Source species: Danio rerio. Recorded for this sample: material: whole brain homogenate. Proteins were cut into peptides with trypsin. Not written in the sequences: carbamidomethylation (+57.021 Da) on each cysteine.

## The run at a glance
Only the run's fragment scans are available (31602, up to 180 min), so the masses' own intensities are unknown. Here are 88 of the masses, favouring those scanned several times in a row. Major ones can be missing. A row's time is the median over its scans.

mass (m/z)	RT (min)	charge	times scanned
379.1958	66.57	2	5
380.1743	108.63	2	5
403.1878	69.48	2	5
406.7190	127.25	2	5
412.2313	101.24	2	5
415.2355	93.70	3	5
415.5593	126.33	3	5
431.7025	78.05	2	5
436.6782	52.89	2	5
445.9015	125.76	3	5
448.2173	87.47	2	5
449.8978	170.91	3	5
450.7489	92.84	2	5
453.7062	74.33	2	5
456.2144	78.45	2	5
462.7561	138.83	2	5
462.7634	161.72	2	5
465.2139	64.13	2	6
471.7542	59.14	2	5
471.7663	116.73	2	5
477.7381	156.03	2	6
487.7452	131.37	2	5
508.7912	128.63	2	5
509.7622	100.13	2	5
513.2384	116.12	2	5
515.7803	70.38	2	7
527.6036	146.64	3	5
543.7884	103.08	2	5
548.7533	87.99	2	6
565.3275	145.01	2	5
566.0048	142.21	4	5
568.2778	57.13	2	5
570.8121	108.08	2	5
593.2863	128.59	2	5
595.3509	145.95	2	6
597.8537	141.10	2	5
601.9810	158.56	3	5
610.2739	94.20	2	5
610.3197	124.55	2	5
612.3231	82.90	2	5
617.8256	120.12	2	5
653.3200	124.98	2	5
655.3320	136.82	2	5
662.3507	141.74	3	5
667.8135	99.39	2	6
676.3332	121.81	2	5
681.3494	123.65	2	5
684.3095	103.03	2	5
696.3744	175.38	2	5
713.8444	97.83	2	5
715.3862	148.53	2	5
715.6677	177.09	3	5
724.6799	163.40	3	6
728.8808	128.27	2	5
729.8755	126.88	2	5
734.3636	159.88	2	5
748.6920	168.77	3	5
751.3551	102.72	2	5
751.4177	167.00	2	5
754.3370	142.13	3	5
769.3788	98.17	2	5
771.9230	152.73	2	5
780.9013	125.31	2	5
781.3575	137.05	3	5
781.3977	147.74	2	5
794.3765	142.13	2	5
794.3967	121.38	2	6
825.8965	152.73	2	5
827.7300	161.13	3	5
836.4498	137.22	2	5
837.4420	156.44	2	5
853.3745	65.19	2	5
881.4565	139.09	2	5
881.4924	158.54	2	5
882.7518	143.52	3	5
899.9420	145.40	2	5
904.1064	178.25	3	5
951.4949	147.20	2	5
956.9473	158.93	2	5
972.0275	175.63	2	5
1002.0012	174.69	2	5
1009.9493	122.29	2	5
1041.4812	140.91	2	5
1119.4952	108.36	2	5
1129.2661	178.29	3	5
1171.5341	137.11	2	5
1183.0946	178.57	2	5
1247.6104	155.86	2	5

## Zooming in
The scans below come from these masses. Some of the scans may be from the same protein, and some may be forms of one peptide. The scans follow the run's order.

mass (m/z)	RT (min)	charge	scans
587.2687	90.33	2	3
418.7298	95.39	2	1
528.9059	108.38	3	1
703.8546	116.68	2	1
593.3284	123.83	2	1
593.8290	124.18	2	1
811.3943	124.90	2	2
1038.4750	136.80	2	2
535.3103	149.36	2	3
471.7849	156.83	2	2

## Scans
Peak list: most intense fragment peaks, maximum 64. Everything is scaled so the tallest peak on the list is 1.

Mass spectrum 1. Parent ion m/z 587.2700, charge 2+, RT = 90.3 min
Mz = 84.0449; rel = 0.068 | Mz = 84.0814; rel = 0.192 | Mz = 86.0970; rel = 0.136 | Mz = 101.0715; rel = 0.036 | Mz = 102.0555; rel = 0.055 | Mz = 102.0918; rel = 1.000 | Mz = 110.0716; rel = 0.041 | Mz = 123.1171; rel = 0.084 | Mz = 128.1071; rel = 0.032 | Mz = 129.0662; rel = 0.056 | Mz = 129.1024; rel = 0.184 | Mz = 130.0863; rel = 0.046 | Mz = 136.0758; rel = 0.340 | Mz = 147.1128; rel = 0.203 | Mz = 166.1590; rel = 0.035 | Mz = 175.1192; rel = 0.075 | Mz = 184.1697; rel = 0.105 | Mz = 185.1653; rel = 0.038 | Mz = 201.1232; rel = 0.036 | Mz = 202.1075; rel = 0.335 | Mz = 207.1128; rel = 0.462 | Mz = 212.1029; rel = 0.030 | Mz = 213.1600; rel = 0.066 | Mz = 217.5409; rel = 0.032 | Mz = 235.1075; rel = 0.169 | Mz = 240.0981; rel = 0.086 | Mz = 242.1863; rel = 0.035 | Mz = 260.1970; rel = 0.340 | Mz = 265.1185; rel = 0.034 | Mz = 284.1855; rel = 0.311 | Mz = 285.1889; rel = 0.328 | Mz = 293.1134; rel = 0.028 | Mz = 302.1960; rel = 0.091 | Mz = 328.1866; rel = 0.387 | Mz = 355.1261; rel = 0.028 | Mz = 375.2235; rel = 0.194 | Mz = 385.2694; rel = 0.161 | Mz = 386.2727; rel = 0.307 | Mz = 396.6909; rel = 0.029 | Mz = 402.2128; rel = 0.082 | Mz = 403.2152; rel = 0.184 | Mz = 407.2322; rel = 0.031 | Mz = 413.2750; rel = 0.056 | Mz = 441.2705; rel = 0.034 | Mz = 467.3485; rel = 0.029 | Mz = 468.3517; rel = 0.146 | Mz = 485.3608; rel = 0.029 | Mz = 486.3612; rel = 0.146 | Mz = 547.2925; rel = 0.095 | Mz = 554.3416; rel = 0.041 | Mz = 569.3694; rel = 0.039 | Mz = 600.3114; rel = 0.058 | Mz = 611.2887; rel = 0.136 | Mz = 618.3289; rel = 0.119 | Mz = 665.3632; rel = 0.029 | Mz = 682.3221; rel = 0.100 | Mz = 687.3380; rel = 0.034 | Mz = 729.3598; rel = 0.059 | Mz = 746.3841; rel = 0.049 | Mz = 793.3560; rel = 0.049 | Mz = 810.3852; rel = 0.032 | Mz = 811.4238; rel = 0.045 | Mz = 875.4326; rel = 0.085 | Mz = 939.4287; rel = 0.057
Hits: {"AYEQAGM[Oxidation]M[Oxidation]LK": "99%"}
Protein: Gamma-soluble NSF attachment protein (napgb, Q6DGJ7)
Assigned peaks: 84.0449 imm(E-H2O), 84.0814 imm(K-NH3), 86.0970 imm(L/I), 101.0715 imm(Q), 102.0555 imm(E), 129.1024 y1-H2O, 130.0863 y1-NH3, 136.0758 imm(Y), 147.1128 y1, 207.1128 a2, 235.1075 b2, 242.1863 y2-H2O, 260.1970 y2, 407.2322 y3, 547.2925 y5-CH4SO, 611.2887 y5, 618.3289 y6-CH4SO, 682.3221 y6, 746.3841 y7-CH4SO, 793.3560 y7-NH3, 810.3852 y7, 875.4326 y8-CH4SO, 939.4287 y8

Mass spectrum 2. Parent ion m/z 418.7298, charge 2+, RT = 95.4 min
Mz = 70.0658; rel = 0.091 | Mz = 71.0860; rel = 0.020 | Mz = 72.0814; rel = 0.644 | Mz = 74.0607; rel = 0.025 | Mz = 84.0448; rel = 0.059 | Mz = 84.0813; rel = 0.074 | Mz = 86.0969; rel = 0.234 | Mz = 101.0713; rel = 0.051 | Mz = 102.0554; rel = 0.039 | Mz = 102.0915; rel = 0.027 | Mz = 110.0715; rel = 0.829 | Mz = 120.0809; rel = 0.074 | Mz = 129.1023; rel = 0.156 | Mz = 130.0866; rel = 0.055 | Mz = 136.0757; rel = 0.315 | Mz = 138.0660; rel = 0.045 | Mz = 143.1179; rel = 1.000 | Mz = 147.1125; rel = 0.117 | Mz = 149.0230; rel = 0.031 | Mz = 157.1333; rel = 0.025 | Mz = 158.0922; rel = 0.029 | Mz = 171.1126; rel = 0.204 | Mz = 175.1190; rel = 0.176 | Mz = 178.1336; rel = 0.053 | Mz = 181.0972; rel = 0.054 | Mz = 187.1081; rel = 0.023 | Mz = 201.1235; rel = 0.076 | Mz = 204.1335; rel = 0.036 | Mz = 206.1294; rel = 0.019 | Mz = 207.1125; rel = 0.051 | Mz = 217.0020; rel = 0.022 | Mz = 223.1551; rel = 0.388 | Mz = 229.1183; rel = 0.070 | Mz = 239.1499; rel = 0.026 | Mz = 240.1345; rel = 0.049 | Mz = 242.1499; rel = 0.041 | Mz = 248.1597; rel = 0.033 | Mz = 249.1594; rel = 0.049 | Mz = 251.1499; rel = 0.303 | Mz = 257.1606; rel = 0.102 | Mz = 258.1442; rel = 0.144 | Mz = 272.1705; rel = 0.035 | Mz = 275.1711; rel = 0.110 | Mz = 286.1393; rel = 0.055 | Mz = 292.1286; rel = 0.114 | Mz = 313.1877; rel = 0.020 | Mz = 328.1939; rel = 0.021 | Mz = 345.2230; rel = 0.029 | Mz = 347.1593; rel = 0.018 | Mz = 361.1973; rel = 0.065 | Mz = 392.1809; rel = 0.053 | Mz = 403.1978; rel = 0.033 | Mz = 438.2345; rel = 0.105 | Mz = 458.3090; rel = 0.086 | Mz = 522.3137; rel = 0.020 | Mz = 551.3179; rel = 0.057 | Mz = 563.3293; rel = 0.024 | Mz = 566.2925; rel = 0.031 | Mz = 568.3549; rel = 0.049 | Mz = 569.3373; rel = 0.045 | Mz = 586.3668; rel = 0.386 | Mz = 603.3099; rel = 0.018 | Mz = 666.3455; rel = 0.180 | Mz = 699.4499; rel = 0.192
Hits: {"AVDLYQK": "95%"}
Protein: Gamma-soluble NSF attachment protein (napgb, Q6DGJ7)
Assigned peaks: 72.0814 imm(V), 84.0448 imm(Q-NH3), 84.0813 imm(K-NH3), 86.0969 imm(L/I), 101.0713 imm(Q), 129.1023 y1-H2O, 130.0866 y1-NH3, 136.0757 imm(Y), 143.1179 a2, 147.1125 y1, 171.1126 b2, 201.1235 internal DL-CO, 229.1183 internal DL, 257.1606 y2-H2O, 258.1442 a3, 275.1711 y2, 286.1393 b3, 292.1286 internal YQ, 392.1809 internal DLY, 438.2345 y3, 551.3179 y4, 666.3455 y5
Likely also present: HLQLAVR, charge 2, m/z 418.76; its peaks: 175.1190 y1, 251.1499 b2, 345.2230 y3, 458.3090 y4, 563.3293 b5, 586.3668 y5, 699.4499 y6

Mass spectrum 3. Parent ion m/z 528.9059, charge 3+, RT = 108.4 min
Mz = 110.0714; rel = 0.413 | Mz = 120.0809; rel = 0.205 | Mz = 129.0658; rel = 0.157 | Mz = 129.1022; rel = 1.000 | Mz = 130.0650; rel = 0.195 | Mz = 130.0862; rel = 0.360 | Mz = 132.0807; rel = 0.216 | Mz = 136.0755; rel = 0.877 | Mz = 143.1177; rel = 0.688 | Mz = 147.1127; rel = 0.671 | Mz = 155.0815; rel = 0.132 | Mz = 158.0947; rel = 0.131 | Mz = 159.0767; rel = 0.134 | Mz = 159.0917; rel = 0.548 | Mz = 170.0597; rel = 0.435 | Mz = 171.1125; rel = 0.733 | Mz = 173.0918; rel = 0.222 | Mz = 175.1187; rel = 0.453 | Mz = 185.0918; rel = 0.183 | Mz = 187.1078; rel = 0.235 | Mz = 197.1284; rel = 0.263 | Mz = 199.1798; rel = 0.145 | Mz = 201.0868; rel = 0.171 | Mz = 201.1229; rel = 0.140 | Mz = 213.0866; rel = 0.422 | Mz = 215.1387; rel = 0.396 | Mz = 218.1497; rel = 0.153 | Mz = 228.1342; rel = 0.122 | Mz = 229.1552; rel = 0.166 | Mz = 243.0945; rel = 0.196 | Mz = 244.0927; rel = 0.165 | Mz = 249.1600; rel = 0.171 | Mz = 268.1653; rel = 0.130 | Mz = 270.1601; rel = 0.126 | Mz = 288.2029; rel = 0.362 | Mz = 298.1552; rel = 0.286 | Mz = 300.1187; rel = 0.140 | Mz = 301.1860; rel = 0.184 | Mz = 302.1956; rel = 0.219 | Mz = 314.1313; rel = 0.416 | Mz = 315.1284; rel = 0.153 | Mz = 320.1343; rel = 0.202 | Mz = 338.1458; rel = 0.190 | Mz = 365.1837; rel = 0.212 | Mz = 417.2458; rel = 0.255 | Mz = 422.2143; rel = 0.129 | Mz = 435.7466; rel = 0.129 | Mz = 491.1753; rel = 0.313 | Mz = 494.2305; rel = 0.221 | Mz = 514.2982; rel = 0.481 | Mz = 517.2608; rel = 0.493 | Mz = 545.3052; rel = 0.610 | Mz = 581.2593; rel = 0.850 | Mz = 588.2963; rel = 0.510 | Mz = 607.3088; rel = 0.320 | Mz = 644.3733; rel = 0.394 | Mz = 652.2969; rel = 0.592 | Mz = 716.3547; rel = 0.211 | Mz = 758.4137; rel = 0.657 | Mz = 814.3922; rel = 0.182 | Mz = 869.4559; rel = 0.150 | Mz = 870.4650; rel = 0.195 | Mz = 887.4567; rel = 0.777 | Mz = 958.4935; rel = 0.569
Hits: {"WKPDYDGAASEM[Oxidation]AK": "99%"}
Protein: Gamma-soluble NSF attachment protein (napgb, Q6DGJ7)
Assigned peaks: 129.1022 y1-H2O, 130.0862 y1-NH3, 136.0755 imm(Y), 147.1127 y1, 158.0947 b2^2, 159.0917 imm(W), 201.1229 y2-NH3, 218.1497 y2, 244.0927 internal DGA, 298.1552 b2-NH3, 301.1860 y3-CH4SO, 315.1284 internal DGAA, 365.1837 y3, 491.1753 internal PDYD, 494.2305 y4, 517.2608 y5-CH4SO, 581.2593 y5, 588.2963 y6-CH4SO, 652.2969 y6, 716.3547 y8-CH4SO
Likely also present: VAENVQELR, charge 2, m/z 529.29; its peaks: 171.1125 b2, 175.1187 y1, 288.2029 y2, 417.2458 y3, 545.3052 y4, 644.3733 y5, 758.4137 y6, 887.4567 y7, 958.4935 y8

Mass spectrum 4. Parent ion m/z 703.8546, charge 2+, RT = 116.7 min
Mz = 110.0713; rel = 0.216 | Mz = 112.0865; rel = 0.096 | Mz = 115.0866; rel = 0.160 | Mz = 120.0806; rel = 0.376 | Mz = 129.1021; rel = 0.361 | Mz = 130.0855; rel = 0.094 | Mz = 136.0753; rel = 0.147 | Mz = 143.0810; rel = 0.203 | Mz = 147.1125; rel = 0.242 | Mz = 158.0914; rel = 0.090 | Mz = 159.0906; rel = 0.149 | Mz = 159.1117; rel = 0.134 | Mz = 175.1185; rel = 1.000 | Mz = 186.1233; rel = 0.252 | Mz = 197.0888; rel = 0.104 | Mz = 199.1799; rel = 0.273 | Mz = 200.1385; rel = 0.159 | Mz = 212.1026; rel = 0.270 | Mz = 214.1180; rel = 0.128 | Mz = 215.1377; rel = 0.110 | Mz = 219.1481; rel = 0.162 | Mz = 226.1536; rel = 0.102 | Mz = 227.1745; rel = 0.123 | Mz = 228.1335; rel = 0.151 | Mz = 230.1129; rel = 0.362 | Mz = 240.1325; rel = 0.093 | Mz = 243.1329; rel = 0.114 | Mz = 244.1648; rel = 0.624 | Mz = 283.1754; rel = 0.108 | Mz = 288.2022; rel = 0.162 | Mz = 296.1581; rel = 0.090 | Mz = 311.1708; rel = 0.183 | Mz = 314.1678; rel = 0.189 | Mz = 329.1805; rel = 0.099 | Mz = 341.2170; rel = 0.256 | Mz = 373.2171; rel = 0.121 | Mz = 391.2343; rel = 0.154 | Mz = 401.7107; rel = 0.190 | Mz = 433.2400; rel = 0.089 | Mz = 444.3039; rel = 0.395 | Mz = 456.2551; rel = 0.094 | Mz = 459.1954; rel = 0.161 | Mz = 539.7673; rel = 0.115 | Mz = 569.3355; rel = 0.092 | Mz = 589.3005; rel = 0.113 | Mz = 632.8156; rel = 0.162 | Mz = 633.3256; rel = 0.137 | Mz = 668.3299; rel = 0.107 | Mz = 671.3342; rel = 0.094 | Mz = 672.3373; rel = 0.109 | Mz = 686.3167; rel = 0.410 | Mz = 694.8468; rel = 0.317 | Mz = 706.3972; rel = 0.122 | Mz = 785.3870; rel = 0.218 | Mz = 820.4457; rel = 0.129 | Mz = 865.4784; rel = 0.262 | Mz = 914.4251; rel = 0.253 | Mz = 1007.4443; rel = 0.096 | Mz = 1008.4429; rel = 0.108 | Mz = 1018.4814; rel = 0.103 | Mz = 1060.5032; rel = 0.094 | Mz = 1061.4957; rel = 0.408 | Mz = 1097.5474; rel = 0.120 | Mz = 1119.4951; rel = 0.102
Hits: {"AASVFENEDRLR": "99%"}
Protein: Gamma-soluble NSF attachment protein (napgb, Q6DGJ7)
Assigned peaks: 112.0865 imm(R-NH3), 115.0866 a2, 120.0806 imm(F), 143.0810 b2, 158.0914 y1-NH3, 175.1185 y1, 212.1026 b3-H2O, 230.1129 b3, 288.2022 y2, 311.1708 b4-H2O, 329.1805 b4, 401.7107 y6^2, 444.3039 y3, 539.7673 y8^2, 589.3005 y9^2, 632.8156 y10^2, 668.3299 y11^2, 694.8468 parent-H2O^2, 785.3870 y6-NH3, 914.4251 y7-NH3, 1061.4957 y8-NH3, 1119.4951 b10

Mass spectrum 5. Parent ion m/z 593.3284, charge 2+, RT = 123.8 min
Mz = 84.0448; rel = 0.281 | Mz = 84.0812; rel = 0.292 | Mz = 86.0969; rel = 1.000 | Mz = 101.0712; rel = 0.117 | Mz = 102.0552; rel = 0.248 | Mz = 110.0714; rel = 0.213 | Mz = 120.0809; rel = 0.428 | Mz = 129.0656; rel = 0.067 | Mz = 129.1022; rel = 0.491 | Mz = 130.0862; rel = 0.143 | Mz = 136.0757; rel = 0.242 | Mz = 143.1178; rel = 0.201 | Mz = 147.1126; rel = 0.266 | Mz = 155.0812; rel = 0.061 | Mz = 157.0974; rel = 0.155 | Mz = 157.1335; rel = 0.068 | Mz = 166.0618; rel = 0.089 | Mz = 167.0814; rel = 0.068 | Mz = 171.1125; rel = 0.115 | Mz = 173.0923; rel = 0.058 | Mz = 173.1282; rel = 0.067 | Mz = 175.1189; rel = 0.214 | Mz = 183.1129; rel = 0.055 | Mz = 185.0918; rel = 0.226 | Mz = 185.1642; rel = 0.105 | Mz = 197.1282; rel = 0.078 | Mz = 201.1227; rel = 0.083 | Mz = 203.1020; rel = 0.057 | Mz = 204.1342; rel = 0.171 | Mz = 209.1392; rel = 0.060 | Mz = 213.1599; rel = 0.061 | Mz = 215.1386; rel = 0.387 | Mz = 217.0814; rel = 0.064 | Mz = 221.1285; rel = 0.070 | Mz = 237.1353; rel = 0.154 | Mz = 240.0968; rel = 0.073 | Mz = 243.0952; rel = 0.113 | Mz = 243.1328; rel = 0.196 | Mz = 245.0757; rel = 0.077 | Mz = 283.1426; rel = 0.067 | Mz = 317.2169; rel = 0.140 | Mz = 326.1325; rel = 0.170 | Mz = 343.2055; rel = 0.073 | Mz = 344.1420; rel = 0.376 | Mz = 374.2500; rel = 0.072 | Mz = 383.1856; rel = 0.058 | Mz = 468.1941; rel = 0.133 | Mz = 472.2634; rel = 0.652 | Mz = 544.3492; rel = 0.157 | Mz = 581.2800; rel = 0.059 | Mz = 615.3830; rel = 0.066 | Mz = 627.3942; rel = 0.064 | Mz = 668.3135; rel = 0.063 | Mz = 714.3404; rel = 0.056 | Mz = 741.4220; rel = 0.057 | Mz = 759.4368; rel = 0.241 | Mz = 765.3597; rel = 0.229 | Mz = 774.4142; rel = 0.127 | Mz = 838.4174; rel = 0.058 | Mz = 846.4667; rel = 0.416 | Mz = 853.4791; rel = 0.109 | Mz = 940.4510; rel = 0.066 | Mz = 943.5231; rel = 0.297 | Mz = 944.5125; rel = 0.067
Hits: {"LEPSGSAGGILGK": "99%"}
Protein: Peptidyl-glycine alpha-amidating monooxygenase isoform X1 (pam, A0A8M2B2D2)
Assigned peaks: 84.0448 imm(E-H2O), 84.0812 imm(K-NH3), 86.0969 imm(L/I), 102.0552 imm(E), 129.1022 y1-H2O, 130.0862 y1-NH3, 147.1126 y1, 204.1342 y2, 215.1386 a2, 243.1328 b2, 317.2169 y3, 472.2634 y11^2, 544.3492 y6, 615.3830 y7, 741.4220 y9-H2O, 759.4368 y9, 846.4667 y10, 943.5231 y11

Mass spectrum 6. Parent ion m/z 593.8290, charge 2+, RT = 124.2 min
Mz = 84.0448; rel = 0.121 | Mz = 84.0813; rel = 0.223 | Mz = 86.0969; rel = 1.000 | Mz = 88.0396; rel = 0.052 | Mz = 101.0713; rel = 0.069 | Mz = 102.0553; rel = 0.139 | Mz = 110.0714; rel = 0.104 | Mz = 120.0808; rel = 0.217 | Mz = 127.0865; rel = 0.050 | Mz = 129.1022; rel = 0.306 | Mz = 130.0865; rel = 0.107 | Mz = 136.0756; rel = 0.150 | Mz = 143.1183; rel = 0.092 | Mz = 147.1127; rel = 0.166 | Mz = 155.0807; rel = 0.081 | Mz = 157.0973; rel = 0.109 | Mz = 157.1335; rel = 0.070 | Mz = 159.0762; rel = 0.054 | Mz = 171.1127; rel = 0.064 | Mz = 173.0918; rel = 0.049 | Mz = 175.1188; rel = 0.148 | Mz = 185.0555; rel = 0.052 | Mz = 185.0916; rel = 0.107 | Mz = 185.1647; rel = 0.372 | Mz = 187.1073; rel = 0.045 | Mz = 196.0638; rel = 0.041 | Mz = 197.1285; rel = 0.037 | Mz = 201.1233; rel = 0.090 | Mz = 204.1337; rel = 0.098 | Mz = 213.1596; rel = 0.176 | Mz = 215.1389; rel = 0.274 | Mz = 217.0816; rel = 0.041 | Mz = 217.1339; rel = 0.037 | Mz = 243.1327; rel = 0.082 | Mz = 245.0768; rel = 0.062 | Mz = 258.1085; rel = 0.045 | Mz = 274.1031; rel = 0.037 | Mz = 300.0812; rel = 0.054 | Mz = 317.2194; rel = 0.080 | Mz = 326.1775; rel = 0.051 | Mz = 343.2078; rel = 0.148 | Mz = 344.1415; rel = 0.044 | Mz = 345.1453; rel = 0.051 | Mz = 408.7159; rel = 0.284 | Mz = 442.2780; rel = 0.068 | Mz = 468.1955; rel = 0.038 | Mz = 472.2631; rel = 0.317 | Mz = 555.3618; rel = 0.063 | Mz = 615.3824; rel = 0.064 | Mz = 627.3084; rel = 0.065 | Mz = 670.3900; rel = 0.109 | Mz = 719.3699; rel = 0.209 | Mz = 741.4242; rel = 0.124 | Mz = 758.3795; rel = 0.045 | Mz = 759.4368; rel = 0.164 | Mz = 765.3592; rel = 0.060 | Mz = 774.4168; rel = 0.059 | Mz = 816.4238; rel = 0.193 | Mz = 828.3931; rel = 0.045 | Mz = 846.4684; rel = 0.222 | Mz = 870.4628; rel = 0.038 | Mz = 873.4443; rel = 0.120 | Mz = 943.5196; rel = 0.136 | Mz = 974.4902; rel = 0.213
Hits: {"LEPSGSAGGILGK isolated at M+1": "99%"}
Protein: Peptidyl-glycine alpha-amidating monooxygenase isoform X1 (pam, A0A8M2B2D2)
Assigned peaks: 84.0448 imm(E-H2O), 84.0813 imm(K-NH3), 86.0969 imm(L/I), 102.0553 imm(E), 129.1022 y1-H2O, 130.0865 y1-NH3, 147.1127 y1, 187.1073 y2-NH3, 204.1337 y2, 215.1389 a2, 243.1327 b2, 317.2194 y3, 472.2631 y11^2, 615.3824 y7, 741.4242 y9-H2O, 759.4368 y9, 846.4684 y10, 943.5196 y11

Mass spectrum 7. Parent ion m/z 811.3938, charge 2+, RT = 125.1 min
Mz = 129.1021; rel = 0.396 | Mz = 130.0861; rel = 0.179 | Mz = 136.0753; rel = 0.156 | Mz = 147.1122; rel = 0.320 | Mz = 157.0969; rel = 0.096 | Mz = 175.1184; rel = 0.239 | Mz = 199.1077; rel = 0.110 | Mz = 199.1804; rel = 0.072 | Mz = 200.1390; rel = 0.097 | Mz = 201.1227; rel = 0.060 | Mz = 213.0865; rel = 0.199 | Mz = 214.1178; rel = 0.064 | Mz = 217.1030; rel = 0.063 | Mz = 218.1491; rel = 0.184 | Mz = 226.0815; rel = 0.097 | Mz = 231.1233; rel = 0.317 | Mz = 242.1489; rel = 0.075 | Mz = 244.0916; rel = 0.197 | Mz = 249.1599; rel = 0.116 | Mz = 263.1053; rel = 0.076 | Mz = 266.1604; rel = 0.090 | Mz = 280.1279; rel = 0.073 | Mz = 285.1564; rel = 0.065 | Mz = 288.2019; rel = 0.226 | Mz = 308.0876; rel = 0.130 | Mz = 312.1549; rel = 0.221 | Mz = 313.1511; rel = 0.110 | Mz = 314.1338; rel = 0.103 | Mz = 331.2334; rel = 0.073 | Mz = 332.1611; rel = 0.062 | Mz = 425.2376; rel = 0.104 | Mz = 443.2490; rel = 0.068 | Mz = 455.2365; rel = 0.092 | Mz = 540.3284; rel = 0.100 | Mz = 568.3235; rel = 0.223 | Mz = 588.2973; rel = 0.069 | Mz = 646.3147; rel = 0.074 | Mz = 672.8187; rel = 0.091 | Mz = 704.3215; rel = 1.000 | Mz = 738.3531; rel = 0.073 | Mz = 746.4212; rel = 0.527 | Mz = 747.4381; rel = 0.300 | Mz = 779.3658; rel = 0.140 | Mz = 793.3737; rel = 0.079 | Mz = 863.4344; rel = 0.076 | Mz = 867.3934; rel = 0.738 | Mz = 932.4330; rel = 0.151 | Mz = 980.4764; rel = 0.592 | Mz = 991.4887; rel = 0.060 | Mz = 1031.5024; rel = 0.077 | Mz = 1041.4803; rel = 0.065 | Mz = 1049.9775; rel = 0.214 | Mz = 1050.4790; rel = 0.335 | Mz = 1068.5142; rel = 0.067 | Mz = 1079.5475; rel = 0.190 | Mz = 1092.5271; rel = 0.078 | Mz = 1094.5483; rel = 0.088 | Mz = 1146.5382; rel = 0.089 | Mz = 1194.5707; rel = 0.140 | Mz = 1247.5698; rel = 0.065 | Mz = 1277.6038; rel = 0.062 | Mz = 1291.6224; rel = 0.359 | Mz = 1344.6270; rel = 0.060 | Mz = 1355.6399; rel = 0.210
Hits: {"VGSSPDVLYPNSGSSR": "99%"}
Protein: Carboxypeptidase O (cpo, B8JLQ9)
Assigned peaks: 129.1021 a2, 136.0753 imm(Y), 157.0969 b2, 175.1184 y1, 312.1549 internal PDV, 313.1511 b4-H2O, 425.2376 internal PDVL, 588.2973 internal PDVLY, 646.3147 y12^2, 867.3934 y8, 980.4764 y9, 1079.5475 y10, 1194.5707 y11, 1291.6224 y12

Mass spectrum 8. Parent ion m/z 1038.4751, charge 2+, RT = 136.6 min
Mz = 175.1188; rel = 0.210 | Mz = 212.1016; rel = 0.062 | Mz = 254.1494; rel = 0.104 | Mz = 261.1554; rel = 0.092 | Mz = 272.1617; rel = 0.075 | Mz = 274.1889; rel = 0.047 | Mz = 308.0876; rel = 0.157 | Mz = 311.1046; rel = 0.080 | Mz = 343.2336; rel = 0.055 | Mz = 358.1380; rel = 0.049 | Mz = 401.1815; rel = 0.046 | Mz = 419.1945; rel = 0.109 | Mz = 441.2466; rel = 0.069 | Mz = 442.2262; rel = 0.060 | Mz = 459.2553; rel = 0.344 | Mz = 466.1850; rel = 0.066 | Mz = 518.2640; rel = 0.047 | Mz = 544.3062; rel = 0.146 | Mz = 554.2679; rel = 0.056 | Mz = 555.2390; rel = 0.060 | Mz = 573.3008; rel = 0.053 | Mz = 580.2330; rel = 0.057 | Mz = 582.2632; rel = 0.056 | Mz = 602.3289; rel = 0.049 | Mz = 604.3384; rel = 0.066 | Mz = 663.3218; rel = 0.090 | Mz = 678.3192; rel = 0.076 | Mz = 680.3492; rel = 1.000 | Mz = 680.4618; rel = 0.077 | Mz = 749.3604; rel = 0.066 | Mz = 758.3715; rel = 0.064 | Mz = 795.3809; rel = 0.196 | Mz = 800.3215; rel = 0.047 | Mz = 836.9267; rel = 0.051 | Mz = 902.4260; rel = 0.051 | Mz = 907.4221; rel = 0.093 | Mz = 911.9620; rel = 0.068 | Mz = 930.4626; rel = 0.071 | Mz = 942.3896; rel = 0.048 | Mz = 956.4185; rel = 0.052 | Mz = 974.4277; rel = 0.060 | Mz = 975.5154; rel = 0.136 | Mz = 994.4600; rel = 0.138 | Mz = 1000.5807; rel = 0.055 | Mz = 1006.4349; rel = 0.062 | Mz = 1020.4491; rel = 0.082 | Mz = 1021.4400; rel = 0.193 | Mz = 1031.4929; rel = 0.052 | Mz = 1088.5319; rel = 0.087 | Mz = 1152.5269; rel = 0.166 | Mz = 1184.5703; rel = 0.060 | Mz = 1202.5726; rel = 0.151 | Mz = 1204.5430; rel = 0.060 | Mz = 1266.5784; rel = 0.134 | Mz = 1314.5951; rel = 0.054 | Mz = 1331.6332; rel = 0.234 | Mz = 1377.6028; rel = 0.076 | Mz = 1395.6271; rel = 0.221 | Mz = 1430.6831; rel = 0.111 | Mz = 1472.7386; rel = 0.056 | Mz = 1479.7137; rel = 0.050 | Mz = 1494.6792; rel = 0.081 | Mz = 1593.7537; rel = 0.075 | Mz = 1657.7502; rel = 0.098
Hits: {"ASIM[Oxidation]YVENGTSGTAGM[Oxidation]ALDR": "99%"}
Protein: Gamma-soluble NSF attachment protein (napgb, Q6DGJ7)
Assigned peaks: 175.1188 y1, 254.1494 b3-H2O, 272.1617 b3, 401.1815 b4-H2O, 419.1945 b4, 518.2640 b5-CH4SO, 554.2679 a5, 582.2632 b5, 663.3218 b6-H2O, 678.3192 y6, 749.3604 y7, 907.4221 y9, 930.4626 y10-CH4SO, 994.4600 y10, 1088.5319 y12-CH4SO, 1152.5269 y12, 1202.5726 y13-CH4SO, 1266.5784 y13, 1377.6028 y14-H2O, 1395.6271 y14, 1430.6831 y15-CH4SO, 1494.6792 y15, 1593.7537 y16-CH4SO, 1657.7502 y16

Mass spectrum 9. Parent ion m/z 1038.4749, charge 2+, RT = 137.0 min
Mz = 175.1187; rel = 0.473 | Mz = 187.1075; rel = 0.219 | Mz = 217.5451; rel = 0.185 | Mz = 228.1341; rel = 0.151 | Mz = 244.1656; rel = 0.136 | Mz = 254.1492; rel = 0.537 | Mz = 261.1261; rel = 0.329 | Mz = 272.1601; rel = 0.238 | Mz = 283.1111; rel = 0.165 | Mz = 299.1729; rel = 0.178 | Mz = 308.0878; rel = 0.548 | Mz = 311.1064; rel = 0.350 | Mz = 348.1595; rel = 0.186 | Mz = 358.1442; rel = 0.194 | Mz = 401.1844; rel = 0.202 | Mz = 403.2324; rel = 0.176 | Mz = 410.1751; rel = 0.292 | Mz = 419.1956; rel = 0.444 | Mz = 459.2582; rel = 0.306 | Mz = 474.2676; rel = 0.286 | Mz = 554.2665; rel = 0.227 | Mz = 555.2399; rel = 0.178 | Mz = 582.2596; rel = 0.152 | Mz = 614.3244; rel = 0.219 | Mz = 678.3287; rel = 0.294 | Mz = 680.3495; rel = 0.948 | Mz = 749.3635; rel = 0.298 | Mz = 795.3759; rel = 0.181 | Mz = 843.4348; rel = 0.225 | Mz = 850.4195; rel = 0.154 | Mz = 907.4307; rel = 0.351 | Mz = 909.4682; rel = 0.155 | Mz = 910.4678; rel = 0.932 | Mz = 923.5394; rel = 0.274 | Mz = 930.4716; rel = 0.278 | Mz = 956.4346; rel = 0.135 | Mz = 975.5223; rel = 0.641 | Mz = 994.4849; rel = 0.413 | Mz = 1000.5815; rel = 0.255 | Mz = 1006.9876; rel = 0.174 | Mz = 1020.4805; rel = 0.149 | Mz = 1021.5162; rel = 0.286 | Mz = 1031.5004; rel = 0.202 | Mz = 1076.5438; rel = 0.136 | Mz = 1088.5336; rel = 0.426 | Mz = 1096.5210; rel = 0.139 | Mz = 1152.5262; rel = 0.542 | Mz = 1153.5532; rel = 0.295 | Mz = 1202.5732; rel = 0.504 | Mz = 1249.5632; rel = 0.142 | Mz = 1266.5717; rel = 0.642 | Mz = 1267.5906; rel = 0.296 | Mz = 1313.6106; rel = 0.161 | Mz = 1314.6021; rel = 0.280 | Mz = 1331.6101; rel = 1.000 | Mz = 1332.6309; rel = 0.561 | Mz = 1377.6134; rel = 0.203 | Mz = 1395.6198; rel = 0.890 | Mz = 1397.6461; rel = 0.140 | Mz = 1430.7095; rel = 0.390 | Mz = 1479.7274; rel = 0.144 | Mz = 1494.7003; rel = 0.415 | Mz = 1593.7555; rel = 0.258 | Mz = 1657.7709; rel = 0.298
The same precursor as scan 8 and at about the same time. Recurring here: scan 8's y6, y7, y9, y12, y13, y14, y15 and y16.
Hits: {"ASIM[Oxidation]YVENGTSGTAGM[Oxidation]ALDR": "99%"}
Protein: Gamma-soluble NSF attachment protein (napgb, Q6DGJ7)
Assigned peaks: 175.1187 y1, 244.1656 a3, 254.1492 b3-H2O, 272.1601 b3, 348.1595 internal SIM[Oxidation], 401.1844 b4-H2O, 403.2324 y3, 410.1751 internal M[Oxidation]YV, 419.1956 b4, 474.2676 y4, 554.2665 a5, 582.2596 b5, 614.3244 y6-CH4SO, 678.3287 y6, 749.3635 y7, 843.4348 y9-CH4SO, 850.4195 y8, 907.4307 y9, 930.4716 y10-CH4SO, 1088.5336 y12-CH4SO, 1152.5262 y12, 1202.5732 y13-CH4SO, 1249.5632 y13-NH3, 1266.5717 y13, 1377.6134 y14-H2O, 1395.6198 y14, 1494.7003 y15, 1593.7555 y16-CH4SO, 1657.7709 y16

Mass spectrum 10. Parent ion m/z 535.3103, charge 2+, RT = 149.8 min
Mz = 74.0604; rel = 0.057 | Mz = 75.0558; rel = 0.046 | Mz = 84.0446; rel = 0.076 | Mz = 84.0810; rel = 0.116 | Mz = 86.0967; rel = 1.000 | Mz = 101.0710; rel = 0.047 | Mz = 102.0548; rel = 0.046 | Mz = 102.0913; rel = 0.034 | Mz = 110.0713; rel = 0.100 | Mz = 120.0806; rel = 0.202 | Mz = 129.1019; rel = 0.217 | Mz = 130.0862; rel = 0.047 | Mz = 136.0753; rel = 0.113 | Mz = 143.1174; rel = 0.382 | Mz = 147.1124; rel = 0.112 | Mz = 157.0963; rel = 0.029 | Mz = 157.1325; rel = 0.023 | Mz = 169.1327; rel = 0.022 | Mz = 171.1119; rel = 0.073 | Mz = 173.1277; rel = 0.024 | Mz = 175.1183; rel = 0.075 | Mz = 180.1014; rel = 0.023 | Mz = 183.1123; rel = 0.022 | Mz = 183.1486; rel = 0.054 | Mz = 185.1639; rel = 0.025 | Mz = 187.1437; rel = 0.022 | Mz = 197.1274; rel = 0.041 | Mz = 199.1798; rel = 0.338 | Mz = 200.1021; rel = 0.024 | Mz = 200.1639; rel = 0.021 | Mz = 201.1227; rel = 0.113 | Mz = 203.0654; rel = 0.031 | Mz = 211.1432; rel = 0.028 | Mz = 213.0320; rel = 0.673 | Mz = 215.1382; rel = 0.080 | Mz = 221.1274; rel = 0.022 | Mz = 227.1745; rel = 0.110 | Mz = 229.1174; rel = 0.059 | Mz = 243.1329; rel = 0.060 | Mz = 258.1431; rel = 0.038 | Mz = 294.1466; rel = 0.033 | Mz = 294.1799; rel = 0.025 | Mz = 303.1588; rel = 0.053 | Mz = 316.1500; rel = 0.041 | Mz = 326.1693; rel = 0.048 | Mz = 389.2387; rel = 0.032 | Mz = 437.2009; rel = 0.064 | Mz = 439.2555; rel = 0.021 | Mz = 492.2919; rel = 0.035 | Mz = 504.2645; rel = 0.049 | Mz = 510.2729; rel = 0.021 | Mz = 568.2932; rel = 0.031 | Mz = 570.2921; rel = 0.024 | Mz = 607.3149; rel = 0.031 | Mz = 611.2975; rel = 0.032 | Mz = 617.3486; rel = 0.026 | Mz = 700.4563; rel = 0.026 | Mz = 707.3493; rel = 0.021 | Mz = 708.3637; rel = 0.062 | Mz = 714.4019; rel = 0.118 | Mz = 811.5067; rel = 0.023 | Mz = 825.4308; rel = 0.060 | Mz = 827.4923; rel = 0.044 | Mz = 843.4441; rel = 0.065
Hits: {"LIEPIDLEK": "99%"}
Protein: Gamma-soluble NSF attachment protein (napgb, Q6DGJ7)
Assigned peaks: 84.0446 imm(E-H2O), 84.0810 imm(K-NH3), 86.0967 imm(L/I), 102.0548 imm(E), 129.1019 y1-H2O, 130.0862 y1-NH3, 147.1124 y1, 199.1798 a2, 227.1745 b2, 258.1431 y2-H2O, 326.1693 internal PID, 389.2387 y3, 439.2555 internal PIDL, 504.2645 y4, 568.2932 internal PIDLE, 617.3486 y5, 714.4019 y6, 825.4308 y7-H2O, 843.4441 y7

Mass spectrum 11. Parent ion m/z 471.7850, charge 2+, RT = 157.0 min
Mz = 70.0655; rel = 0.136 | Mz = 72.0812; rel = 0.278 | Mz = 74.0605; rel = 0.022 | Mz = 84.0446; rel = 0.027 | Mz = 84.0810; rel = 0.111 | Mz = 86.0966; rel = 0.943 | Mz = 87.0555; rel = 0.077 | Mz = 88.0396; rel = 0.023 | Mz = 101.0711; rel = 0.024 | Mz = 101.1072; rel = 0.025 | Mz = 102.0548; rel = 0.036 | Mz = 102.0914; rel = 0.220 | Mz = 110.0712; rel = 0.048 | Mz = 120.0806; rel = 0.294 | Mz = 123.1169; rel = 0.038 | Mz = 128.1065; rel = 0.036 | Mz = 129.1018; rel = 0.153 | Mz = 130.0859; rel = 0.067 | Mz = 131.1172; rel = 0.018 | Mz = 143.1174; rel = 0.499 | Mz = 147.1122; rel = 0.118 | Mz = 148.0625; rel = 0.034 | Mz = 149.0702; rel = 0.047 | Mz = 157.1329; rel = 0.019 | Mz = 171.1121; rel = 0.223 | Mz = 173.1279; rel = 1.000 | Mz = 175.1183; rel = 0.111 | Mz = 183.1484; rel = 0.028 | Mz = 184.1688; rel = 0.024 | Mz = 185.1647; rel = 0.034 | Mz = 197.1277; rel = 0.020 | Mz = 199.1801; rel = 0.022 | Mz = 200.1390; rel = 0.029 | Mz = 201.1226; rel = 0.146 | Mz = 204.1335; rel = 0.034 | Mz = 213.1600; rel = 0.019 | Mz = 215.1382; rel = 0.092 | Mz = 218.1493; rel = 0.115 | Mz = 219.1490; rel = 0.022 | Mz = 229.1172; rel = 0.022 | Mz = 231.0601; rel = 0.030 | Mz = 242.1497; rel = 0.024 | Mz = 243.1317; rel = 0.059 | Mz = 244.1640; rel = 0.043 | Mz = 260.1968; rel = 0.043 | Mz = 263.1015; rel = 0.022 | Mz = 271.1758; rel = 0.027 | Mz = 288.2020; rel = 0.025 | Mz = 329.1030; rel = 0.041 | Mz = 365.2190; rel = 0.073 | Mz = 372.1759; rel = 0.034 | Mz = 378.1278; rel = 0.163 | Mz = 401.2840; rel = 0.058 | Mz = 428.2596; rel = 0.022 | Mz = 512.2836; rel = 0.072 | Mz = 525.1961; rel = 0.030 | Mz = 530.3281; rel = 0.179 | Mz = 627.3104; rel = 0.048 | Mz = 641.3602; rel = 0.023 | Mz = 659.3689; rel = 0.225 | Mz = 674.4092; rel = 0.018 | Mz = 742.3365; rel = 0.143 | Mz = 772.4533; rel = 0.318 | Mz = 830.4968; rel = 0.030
Hits: {"AVLEELLR": "99%"}
Protein: MICOS complex subunit (apoob, Q5XJ26)
Assigned peaks: 72.0812 imm(V), 84.0446 imm(E-H2O), 86.0966 imm(L/I), 102.0548 imm(E), 143.1174 a2, 171.1121 b2, 175.1183 y1, 185.1647 internal VL-CO, 213.1600 internal VL, 215.1382 internal LE-CO, 243.1317 internal LE, 271.1758 y2-NH3, 288.2020 y2, 372.1759 internal LEE, 401.2840 y3, 530.3281 y4, 641.3602 y5-H2O, 659.3689 y5, 772.4533 y6
Likely also present: SLDDFFAK, charge 2, m/z 471.73; its peaks: 147.1122 y1, 201.1226 b2, 218.1493 y2, 365.2190 y3, 512.2836 y4, 627.3104 y5, 742.3365 y6

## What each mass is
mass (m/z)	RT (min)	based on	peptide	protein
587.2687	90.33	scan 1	AYEQAGM[Oxidation]M[Oxidation]LK	napgb
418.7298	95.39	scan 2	AVDLYQK	napgb
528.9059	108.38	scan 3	WKPDYDGAASEM[Oxidation]AK	napgb
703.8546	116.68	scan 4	AASVFENEDRLR	napgb
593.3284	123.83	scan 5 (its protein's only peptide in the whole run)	LEPSGSAGGILGK	pam (rests on one peptide)
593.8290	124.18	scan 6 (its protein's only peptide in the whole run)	LEPSGSAGGILGK isolated at M+1	pam (rests on one peptide)
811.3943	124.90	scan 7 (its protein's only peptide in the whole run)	VGSSPDVLYPNSGSSR	cpo (rests on one peptide)
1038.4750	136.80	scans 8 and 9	ASIM[Oxidation]YVENGTSGTAGM[Oxidation]ALDR	napgb
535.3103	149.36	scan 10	LIEPIDLEK	napgb
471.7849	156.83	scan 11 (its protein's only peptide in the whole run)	AVLEELLR	apoob (rests on one peptide)

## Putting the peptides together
- Scans 1, 2, 3, 4, 8, 9 and 10: 6 peptides of Gamma-soluble NSF attachment protein (napgb, Q6DGJ7). These scans cover residues 27-40, 77-86, 101-120 and 124-151 of its 311 residues.